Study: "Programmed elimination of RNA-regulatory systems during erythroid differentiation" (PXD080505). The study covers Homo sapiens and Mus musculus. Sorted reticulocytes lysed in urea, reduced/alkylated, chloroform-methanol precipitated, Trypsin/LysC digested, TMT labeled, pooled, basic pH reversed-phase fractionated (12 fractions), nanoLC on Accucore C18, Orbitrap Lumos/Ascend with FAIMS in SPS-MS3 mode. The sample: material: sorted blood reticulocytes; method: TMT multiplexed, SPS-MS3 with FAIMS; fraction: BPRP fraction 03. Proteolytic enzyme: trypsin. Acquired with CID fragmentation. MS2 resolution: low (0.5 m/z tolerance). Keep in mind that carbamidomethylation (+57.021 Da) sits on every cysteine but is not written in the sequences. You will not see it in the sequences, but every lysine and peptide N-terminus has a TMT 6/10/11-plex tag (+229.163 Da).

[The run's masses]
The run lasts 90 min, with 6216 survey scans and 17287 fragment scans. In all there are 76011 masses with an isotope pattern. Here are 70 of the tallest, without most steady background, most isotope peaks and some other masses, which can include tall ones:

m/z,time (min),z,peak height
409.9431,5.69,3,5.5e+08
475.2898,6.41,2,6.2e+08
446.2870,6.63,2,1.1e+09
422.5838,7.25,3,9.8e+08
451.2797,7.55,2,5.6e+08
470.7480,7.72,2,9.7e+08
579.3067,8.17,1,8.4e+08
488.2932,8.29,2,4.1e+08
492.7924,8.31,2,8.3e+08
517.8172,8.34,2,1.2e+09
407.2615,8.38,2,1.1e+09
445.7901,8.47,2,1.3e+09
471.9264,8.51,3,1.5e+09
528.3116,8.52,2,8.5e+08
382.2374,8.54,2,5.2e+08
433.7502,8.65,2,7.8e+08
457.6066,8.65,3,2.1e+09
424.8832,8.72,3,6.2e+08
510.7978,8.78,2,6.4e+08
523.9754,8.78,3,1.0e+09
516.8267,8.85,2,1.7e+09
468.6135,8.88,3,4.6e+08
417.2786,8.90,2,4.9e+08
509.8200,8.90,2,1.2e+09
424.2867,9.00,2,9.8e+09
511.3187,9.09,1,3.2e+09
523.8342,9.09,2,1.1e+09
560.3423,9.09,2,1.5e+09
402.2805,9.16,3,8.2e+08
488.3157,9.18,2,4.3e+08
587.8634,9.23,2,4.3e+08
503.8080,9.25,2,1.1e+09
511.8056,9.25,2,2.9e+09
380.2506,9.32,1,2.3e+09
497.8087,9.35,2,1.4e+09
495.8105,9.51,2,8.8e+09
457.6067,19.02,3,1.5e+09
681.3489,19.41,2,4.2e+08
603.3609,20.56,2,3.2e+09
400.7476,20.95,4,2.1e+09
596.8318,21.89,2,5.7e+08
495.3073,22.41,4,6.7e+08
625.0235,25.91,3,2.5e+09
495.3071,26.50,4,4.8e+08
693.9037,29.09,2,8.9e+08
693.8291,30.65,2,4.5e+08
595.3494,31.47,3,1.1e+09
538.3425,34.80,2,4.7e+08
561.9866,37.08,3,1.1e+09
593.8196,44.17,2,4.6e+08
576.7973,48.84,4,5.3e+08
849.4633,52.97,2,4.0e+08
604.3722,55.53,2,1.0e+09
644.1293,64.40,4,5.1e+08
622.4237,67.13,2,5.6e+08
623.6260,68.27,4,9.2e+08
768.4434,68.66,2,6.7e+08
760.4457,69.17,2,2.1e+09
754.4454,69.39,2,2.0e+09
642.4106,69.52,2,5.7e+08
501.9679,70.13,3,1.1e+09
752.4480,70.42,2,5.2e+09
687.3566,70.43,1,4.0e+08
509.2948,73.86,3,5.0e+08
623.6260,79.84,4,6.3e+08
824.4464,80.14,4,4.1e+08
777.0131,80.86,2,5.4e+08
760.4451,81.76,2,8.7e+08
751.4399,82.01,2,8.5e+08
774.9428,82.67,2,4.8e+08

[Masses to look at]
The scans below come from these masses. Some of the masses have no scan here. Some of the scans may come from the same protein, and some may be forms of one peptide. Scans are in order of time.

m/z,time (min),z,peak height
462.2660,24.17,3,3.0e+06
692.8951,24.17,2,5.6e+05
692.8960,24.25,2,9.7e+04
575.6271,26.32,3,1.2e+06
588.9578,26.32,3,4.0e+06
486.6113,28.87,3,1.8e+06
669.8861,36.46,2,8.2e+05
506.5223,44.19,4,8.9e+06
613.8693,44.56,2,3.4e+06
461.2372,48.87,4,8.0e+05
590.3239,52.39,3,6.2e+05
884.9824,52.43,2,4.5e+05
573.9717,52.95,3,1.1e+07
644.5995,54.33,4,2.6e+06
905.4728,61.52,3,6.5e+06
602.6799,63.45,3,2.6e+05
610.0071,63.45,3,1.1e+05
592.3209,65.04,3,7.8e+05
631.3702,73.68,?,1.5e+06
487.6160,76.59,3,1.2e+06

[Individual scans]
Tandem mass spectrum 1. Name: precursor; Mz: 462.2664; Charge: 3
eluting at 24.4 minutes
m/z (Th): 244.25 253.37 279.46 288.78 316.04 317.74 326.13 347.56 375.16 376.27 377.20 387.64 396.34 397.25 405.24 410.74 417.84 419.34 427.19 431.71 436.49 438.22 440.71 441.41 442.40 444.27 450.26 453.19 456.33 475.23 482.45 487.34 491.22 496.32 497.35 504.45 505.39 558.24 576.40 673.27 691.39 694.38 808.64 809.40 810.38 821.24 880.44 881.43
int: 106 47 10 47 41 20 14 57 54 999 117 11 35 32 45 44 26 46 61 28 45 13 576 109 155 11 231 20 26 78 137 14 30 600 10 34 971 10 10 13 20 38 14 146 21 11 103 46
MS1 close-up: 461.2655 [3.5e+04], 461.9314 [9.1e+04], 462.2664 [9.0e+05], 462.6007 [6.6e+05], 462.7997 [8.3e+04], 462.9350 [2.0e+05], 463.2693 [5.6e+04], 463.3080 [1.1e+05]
Putative peptide: HEVVDAEK
Match confidence: 98%
From: Ubiquitin carboxyl-terminal hydrolase 24 (Usp24, B1AY13)
Fragment assignments:
* 376.27 = y1
* 505.39 = y2 or b7^2
* 496.32 = b2
* 440.71 = b6^2
* 809.40 = b5
* 377.20 = y1+i
* 880.44 = b6
* 288.78 = y3^2
* 881.43 = b6+i
* 405.24 = b5^2
* 694.38 = b4
* 431.71 = b6-H2O^2
* 810.38 = b5+i
* 691.39 = y4
* 497.35 = b2+i

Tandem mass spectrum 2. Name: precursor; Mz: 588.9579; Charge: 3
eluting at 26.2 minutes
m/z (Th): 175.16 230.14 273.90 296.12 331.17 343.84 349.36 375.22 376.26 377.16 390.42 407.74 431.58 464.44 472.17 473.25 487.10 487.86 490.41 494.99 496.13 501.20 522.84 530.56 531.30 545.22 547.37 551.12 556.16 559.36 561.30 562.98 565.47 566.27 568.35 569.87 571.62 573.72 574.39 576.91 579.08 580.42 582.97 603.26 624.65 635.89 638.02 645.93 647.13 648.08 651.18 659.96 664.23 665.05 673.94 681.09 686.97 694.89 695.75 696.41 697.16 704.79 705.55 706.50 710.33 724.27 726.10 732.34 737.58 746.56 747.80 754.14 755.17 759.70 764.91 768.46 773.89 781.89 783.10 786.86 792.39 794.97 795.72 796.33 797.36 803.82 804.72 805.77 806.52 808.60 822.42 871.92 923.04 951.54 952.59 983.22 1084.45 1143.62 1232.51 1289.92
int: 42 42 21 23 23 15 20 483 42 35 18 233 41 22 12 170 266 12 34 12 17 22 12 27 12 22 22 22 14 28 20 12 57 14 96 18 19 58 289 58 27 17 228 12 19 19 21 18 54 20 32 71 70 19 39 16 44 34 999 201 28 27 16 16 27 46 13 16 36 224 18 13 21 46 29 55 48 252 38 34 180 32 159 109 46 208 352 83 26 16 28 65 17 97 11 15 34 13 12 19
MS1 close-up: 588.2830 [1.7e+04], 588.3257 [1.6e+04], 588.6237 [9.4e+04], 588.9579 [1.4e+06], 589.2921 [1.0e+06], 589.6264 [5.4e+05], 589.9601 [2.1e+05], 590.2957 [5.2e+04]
Putative peptide: FSTVTGESGSADTVR, carrying a sodium ion in place of a proton (+21.982 Da) at an undetermined site
Match confidence: 90%
From: Catalase (Cat, P24270)
Fragment assignments:
* 695.75 = b12^2
* 375.22 = y3
* 487.10 = b7^2
* 582.97 = prec-H2O^3
* 746.56 = b13^2
* 792.39 = y8
* 473.25 = y4-NH3
* 795.72 = b14^2
* 565.47 = b3
* 175.16 = y1
* 376.26 = y3+i
* 490.41 = y4
* 694.89 = y14^2
* 559.36 = b9^2
* 822.42 = b6
* 464.44 = b2
* 547.37 = b3-H2O
* 561.30 = y5
* 349.36 = a1
* 566.27 = b3+i

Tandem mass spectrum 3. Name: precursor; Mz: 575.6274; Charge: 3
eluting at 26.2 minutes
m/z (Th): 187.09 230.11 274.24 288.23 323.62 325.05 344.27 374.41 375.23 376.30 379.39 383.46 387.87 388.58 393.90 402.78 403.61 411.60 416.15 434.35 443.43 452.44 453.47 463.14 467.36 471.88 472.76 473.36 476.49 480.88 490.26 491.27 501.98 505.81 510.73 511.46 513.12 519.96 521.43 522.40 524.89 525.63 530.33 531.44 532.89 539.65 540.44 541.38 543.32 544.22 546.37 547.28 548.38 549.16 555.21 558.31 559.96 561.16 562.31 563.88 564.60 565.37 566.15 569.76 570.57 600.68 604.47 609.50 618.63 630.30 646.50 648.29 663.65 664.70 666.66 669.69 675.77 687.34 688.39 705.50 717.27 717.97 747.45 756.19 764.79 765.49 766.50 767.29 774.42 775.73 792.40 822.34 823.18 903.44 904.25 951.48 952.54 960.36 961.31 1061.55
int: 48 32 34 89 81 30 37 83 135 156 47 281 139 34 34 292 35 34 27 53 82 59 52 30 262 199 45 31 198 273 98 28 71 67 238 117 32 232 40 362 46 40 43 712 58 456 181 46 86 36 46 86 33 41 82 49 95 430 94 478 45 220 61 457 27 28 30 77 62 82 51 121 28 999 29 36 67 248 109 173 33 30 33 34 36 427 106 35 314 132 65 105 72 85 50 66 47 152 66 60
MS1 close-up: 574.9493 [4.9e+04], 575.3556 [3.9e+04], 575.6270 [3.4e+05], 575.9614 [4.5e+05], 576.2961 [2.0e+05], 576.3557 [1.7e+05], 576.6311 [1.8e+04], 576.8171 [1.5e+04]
Putative peptide: unassigned

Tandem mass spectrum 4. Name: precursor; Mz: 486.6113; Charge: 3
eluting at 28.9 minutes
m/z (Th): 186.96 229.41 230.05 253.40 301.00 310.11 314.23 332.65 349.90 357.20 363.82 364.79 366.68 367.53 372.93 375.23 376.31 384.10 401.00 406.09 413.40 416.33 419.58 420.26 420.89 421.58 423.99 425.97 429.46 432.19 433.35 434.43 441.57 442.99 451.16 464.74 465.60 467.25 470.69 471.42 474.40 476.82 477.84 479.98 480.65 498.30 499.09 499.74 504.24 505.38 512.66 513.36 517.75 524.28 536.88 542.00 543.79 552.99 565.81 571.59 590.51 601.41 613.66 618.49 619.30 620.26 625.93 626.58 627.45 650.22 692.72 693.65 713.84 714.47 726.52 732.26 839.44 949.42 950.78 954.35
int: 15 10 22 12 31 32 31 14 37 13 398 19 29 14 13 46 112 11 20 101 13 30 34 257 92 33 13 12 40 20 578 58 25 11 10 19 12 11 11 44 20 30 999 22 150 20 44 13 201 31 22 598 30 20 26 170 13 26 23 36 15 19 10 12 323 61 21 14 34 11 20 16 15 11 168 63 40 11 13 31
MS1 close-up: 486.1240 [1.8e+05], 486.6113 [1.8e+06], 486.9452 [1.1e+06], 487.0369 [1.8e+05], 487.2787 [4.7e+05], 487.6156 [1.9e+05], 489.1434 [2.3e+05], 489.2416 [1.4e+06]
Putative peptide: HMEVLDAGK
Match confidence: 99%
From: Purine nucleoside phosphorylase (Pnp, P23492)
Fragment assignments:
* 477.84 = b6^2
* 513.36 = b7^2
* 433.35 = y2
* 363.82 = b4^2
* 619.30 = y4
* 420.26 = b5^2
* 504.24 = y3
* 542.00 = b8^2
* 726.52 = b4
* 376.31 = y1
* 620.26 = y4+i
* 434.43 = y2+i
* 839.44 = b5
* 627.45 = b3
* 310.11 = y4^2
* 505.38 = y3+i
* 954.35 = b6
* 314.23 = b3^2
* 366.68 = y5^2

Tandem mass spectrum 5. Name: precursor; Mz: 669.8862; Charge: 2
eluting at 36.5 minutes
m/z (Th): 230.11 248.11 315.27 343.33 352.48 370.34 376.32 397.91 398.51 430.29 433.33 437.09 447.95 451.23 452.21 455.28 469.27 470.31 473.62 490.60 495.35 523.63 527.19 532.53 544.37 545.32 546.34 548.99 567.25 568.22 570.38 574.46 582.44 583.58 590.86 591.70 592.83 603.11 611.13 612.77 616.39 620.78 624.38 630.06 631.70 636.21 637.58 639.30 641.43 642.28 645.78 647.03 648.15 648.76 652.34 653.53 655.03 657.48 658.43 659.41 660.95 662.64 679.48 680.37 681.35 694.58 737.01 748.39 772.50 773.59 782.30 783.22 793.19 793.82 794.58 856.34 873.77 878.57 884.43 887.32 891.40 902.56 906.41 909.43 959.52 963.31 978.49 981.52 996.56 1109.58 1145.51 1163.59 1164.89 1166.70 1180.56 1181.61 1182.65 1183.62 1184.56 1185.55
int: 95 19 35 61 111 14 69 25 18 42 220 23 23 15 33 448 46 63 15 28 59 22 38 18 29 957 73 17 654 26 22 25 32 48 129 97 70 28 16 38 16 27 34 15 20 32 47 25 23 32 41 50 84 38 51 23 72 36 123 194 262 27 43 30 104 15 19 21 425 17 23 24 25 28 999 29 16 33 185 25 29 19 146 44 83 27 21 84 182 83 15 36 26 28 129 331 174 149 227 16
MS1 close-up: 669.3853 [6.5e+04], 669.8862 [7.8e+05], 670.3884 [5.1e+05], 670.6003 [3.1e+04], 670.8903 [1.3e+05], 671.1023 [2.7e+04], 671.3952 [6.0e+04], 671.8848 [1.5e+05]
Putative peptide: LSDIPEGK with a sodium ion in place of a proton (+21.982 Da); the site is not settled
Match confidence: 90%
From: Cytochrome b-c1 complex subunit Rieske, mitochondrial (Uqcrfs1, Q9CR68) (or a close relative)
Fragment assignments:
* 794.58 = y5
* 545.32 = b3
* 567.25 = y3-NH3
* 455.28 = y6^2
* 660.95 = prec-H2O^2
* 433.33 = y2
* 996.56 = y7
* 906.41 = b6
* 658.43 = b4
* 681.35 = y4
* 546.34 = b3+i
* 376.32 = y1
* 343.33 = b1
* 909.43 = y6
* 430.29 = b2
* 315.27 = a1
* 891.40 = y6-H2O
* 568.22 = y3-NH3+i
* 978.49 = y7-H2O

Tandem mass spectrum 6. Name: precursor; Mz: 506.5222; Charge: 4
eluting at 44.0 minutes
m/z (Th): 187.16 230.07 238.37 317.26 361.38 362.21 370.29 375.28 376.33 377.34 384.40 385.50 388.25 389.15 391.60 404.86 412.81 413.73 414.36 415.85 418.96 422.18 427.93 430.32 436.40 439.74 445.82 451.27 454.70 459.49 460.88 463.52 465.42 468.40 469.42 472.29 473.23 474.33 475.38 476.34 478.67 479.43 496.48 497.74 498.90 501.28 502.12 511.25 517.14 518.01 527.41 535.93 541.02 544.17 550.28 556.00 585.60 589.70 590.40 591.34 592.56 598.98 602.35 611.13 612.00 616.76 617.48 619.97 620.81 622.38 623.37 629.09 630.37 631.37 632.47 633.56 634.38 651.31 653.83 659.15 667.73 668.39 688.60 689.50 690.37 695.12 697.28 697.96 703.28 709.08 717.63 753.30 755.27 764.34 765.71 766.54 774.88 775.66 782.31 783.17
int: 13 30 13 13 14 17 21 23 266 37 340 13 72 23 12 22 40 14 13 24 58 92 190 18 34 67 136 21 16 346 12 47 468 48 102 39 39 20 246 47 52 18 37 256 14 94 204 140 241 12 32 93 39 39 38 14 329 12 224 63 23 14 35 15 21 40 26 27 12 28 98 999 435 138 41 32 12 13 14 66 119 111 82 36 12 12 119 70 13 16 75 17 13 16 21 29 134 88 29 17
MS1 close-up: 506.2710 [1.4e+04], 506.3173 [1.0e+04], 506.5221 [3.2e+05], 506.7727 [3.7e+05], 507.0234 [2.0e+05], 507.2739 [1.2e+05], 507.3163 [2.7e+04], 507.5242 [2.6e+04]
Putative peptide: no reliable match

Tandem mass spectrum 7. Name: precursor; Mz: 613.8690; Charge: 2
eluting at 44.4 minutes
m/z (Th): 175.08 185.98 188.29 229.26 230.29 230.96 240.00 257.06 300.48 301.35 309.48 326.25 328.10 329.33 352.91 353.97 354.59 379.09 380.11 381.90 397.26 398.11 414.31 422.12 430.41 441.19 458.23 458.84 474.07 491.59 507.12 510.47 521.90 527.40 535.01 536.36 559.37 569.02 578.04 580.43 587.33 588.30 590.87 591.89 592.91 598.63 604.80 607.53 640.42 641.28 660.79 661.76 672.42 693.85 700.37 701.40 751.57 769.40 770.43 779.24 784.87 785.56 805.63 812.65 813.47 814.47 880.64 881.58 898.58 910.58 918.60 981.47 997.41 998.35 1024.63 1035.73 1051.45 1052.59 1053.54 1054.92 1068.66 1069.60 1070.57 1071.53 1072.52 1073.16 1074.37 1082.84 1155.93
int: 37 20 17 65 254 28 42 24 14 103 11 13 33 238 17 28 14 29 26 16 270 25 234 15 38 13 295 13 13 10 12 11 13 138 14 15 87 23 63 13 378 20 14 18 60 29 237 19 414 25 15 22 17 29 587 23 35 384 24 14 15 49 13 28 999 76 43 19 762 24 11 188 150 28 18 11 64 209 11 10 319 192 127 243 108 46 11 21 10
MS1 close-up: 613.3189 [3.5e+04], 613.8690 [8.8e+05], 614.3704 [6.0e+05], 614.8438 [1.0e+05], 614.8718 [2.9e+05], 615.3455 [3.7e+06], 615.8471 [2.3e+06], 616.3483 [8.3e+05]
Putative peptide: VEEIIPAAR
Match confidence: 99%
From: Ubiquitin carboxyl-terminal hydrolase 24 (Usp24, B1AY13)
Fragment assignments:
* 813.47 = b5
* 898.58 = y8
* 700.37 = b4
* 640.42 = y6
* 769.40 = y7
* 587.33 = b3
* 458.23 = b2
* 397.26 = y4-NH3
* 329.33 = b1
* 604.80 = prec-H2O^2
* 414.31 = y4
* 1052.59 = b8
* 981.47 = b7
* 527.40 = y5
* 301.35 = a1
* 559.37 = a3
* 814.47 = b5+i
* 785.56 = a5
* 430.41 = a2
* 175.08 = y1
* 751.57 = y7-H2O
* 398.11 = y4-NH3+i
* 641.28 = y6+i
* 770.43 = y7+i
* 910.58 = b6
* 701.40 = b4+i
* 588.30 = b3+i
* 1053.54 = b8+i

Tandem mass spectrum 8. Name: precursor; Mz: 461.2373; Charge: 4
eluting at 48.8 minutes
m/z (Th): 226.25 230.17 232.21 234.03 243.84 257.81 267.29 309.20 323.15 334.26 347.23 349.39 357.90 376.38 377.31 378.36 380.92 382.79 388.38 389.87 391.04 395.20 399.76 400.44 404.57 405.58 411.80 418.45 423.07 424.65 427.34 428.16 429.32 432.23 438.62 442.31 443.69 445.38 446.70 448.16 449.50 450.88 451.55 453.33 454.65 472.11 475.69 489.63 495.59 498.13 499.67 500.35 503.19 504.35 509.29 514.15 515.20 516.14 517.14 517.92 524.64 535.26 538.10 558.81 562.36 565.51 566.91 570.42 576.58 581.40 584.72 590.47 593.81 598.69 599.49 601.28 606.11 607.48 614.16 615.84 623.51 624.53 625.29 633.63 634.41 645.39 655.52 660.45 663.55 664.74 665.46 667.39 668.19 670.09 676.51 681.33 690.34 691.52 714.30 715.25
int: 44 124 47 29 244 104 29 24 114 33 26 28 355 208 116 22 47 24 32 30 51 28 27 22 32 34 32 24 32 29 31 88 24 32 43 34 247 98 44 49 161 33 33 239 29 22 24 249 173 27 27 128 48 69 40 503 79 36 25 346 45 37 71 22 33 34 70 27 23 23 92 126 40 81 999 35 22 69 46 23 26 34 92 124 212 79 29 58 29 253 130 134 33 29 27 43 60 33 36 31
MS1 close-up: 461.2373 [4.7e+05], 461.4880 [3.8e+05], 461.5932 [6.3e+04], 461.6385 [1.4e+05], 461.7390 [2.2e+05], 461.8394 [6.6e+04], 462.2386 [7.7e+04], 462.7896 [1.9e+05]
Putative peptide: not identified

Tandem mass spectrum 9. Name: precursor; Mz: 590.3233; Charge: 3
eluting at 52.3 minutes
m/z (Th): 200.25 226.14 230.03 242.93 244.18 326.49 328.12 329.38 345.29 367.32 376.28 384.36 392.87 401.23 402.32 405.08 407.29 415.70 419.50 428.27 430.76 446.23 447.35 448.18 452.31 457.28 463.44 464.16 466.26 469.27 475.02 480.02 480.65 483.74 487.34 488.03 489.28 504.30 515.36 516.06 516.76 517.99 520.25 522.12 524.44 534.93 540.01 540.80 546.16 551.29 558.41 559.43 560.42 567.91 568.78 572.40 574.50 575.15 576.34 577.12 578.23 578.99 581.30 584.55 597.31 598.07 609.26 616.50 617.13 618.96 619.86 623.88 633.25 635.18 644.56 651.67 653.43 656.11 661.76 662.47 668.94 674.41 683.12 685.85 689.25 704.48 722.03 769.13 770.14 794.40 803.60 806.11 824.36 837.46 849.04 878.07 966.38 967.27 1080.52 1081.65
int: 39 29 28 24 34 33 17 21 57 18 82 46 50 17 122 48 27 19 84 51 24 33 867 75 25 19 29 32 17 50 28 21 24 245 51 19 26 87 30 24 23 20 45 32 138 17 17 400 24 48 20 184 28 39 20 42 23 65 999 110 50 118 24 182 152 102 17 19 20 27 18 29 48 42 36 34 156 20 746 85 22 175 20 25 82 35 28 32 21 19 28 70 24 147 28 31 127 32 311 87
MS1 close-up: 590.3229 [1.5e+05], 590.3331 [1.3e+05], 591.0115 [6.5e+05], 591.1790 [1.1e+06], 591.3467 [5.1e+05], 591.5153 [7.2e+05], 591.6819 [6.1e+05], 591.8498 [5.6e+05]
Putative peptide: VVMDYENLEKA
Match confidence: 99%
From: Purine nucleoside phosphorylase (Pnp, P23492)
Fragment assignments:
* 576.34 = y3
* 447.35 = y2
* 661.76 = b9^2
* 540.80 = b7^2
* 1080.52 = b7
* 483.74 = b6^2
* 559.43 = b3
* 584.55 = prec-H2O^3
* 674.41 = b4
* 837.46 = b5
* 966.38 = b6
* 402.32 = y5^2
* 1081.65 = b7+i
* 419.50 = b5^2
* 448.18 = y2+i
* 428.27 = b2
* 967.27 = b6+i
* 803.60 = y5
* 560.42 = b3+i
* 329.38 = b1

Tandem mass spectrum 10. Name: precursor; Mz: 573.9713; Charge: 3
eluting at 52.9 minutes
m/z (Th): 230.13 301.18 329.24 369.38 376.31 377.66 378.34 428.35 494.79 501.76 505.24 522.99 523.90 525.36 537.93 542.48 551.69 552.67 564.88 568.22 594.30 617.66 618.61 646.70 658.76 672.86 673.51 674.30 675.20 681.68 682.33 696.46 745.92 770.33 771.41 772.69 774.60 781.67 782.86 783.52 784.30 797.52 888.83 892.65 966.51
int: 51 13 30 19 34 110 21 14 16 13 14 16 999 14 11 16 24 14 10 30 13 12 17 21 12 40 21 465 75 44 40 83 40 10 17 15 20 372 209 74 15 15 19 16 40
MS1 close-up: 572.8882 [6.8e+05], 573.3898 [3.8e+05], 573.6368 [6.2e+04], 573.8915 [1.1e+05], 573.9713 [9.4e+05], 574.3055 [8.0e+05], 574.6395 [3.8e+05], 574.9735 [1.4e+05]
Putative peptide: no reliable match

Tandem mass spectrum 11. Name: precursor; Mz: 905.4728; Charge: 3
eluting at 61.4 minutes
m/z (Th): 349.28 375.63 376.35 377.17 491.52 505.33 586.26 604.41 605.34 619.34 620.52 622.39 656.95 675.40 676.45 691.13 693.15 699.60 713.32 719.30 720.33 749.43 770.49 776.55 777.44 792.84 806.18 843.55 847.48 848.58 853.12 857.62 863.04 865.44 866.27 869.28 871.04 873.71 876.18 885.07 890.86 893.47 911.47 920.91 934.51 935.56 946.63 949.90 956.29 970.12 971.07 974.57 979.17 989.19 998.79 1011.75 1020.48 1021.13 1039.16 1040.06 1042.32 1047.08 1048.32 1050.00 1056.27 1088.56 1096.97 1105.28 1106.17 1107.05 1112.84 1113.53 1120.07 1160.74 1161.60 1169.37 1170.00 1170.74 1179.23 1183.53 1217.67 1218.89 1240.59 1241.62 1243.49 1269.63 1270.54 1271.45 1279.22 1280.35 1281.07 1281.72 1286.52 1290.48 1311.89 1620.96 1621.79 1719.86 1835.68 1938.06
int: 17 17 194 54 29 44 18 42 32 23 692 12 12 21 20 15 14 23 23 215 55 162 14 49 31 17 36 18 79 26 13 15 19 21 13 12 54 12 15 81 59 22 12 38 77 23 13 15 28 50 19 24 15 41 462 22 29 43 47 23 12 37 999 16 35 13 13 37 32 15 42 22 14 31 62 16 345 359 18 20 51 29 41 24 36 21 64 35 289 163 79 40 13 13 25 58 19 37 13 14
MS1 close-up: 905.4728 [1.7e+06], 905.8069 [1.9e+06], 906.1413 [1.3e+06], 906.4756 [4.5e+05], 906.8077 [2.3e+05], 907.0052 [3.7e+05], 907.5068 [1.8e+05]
Putative peptide: unidentified

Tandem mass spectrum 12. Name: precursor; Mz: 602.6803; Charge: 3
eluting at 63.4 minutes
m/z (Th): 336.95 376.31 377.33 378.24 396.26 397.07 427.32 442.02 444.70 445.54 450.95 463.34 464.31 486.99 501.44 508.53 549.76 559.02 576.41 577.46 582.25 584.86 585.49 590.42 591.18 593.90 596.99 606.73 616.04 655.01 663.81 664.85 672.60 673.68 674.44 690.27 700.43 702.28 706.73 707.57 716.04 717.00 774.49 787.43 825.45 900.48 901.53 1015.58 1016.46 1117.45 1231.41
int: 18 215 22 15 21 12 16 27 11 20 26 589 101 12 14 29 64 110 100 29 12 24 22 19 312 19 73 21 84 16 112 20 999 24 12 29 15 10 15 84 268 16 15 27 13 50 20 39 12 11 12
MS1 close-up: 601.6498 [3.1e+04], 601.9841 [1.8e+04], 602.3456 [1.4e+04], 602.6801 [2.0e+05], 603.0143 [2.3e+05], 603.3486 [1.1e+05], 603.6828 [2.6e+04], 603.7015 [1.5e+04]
Putative peptide: ILEDSLDTNLSK
Match confidence: 99%
From: Pentatricopeptide repeat-containing protein 2, mitochondrial (Ptcd2, Q8R3K3)
Fragment assignments:
* 672.60 = b10^2
* 463.34 = y2
* 716.04 = b11^2
* 376.31 = y1
* 663.81 = b10-H2O^2 or b10-NH3^2
* 559.02 = b8^2
* 464.31 = y2+i
* 576.41 = y3
* 616.04 = b9^2
* 549.76 = b8-H2O^2
* 900.48 = b6
* 1015.58 = b7
* 508.53 = b7^2
* 577.46 = y3+i
* 442.02 = b6-H2O^2
* 787.43 = b5
* 450.95 = b6^2
* 377.33 = y1+i
* 585.49 = b3
* 396.26 = y5^2
* 901.53 = b6+i
* 700.43 = b4
* 1016.46 = b7+i

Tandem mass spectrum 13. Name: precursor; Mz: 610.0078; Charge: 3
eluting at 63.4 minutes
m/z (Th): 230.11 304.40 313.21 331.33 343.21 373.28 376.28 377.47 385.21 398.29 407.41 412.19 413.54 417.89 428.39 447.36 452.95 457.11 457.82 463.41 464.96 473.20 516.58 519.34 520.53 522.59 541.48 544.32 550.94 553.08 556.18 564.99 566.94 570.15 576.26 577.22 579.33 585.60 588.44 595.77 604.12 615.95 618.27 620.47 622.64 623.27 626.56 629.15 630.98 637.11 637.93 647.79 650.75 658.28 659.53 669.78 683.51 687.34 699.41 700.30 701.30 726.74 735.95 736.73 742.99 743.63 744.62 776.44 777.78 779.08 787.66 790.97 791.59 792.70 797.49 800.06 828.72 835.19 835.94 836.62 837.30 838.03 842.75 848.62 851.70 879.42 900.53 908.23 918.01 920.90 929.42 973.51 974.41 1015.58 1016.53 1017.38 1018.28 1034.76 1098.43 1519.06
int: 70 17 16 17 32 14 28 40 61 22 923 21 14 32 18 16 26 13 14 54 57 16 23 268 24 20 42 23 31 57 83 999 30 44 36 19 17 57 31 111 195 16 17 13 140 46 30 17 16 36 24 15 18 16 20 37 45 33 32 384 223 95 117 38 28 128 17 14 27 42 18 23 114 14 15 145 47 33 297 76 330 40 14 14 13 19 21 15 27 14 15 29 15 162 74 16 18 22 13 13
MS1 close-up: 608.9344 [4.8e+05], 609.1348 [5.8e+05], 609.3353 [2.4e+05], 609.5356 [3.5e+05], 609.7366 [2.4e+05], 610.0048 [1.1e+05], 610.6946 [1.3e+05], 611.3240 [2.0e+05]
Compared with scan 12, the neutral mass is about 21.98 Da heavier. The peaks in common include that scan's b3, b4, b6, y1 and y2. Moved by the same mass, divided by the ion's charge: scan 12's b7^2 to 519.34, b8^2 to 570.15, b11^2 to 726.74.
Putative peptide: ILEDSLDTNLSK, carrying a sodium ion in place of a proton (+21.982 Da) at an undetermined site
Match confidence: 90%
From: Pentatricopeptide repeat-containing protein 2, mitochondrial (Ptcd2, Q8R3K3)
Fragment assignments:
* 564.99 = y8^2
* 700.30 = b4
* 519.34 = b7^2
* 701.30 = b4+i
* 604.12 = prec-H2O^3
* 622.64 = y9^2
* 743.63 = y11^2
* 791.59 = y5
* 726.74 = b11^2
* 556.18 = y8-H2O^2
* 585.60 = b3
* 464.96 = y6^2
* 463.41 = y2
* 570.15 = b8^2
* 343.21 = b1
* 376.28 = y1
* 900.53 = b6
* 792.70 = y5+i

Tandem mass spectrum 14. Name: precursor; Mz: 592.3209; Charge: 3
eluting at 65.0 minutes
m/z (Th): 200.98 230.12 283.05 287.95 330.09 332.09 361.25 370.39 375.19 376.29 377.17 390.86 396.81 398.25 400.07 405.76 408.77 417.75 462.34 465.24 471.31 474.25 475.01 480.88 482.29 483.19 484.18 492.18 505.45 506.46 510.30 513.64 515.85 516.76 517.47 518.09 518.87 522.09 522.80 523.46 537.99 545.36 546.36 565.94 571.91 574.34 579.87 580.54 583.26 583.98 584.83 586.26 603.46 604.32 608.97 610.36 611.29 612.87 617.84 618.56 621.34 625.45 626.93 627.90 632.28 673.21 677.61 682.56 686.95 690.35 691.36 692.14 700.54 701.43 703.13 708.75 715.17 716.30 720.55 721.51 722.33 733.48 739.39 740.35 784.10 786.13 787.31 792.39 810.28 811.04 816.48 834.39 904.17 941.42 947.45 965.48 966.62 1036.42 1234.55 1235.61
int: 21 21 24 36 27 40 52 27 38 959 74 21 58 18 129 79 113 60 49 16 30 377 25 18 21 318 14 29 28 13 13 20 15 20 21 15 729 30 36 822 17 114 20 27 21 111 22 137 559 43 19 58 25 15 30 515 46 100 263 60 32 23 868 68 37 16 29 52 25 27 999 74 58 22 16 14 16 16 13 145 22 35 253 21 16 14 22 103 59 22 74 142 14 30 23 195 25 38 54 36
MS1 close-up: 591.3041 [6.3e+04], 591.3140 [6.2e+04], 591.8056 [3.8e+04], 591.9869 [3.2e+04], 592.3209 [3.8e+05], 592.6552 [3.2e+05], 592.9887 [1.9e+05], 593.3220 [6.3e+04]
Putative peptide: MALSTTMAESFK
Match confidence: 99%
From: SH3 domain-binding protein 1 (Sh3bp1, P55194) (or a close relative)
Fragment assignments:
* 691.36 = b11-H2O^2
* 376.29 = y1
* 626.93 = b10^2
* 523.46 = y2
* 518.87 = b8^2
* 583.26 = b9^2
* 610.36 = y3
* 474.25 = b7-H2O^2
* 483.19 = b7^2
* 617.84 = b10-H2O^2
* 739.39 = y4
* 965.48 = b7
* 721.51 = y4-H2O
* 834.39 = b6
* 545.36 = b3
* 408.77 = b6-H2O^2
* 574.34 = b9-H2O^2
* 792.39 = y5-H2O
* 405.76 = y5^2
* 816.48 = b6-H2O
* 377.17 = y1+i
* 417.75 = b6^2
* 1234.55 = b10-H2O
* 361.25 = b1
* 611.29 = y3+i
* 632.28 = b4
* 1235.61 = b10-H2O+i
* 733.48 = b5
* 941.42 = y6
* 471.31 = y6^2
* 966.62 = b7+i
* 947.45 = b7-H2O
* 722.33 = y4-H2O+i
* 740.35 = y4+i
* 546.36 = b3+i

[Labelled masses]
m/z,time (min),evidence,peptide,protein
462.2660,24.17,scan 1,HEVVDAEK,Usp24
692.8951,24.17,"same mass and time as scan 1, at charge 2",HEVVDAEK,Usp24
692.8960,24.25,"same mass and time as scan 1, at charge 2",HEVVDAEK,Usp24
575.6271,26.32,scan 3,no label,-
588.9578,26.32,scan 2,"FSTVTGESGSADTVR and a sodium ion in place of a proton (+21.982 Da), position not fixed by the fragments",Cat
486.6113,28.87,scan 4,HMEVLDAGK,Pnp
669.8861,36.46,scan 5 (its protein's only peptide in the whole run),"LSDIPEGK and a sodium ion in place of a proton (+21.982 Da), position not fixed by the fragments",Uqcrfs1 (or a close relative) (rests on one peptide)
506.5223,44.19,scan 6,no label,-
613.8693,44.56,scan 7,VEEIIPAAR,Usp24
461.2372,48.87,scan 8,no label,-
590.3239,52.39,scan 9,VVMDYENLEKA,Pnp
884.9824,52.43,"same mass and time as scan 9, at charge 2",VVMDYENLEKA,Pnp
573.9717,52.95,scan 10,no label,-
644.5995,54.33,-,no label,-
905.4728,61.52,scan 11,no label,-
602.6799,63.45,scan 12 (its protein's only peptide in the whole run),ILEDSLDTNLSK,Ptcd2 (rests on one peptide)
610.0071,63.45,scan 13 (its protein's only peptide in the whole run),ILEDSLDTNLSK with a sodium ion in place of a proton (+21.982 Da); the site is not settled,Ptcd2 (rests on one peptide)
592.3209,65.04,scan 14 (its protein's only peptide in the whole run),MALSTTMAESFK,Sh3bp1 (or a close relative) (rests on one peptide)
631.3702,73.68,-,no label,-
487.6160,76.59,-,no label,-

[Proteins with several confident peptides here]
- Scans 1 and 7: 2 peptides of Ubiquitin carboxyl-terminal hydrolase 24 (Usp24, B1AY13). These scans cover residues 99-106 and 1305-1313 of its 2617 residues.
- Scans 4 and 9: 2 peptides of Purine nucleoside phosphorylase (Pnp, P23492). These scans cover residues 245-255 and 257-265 of its 289 residues.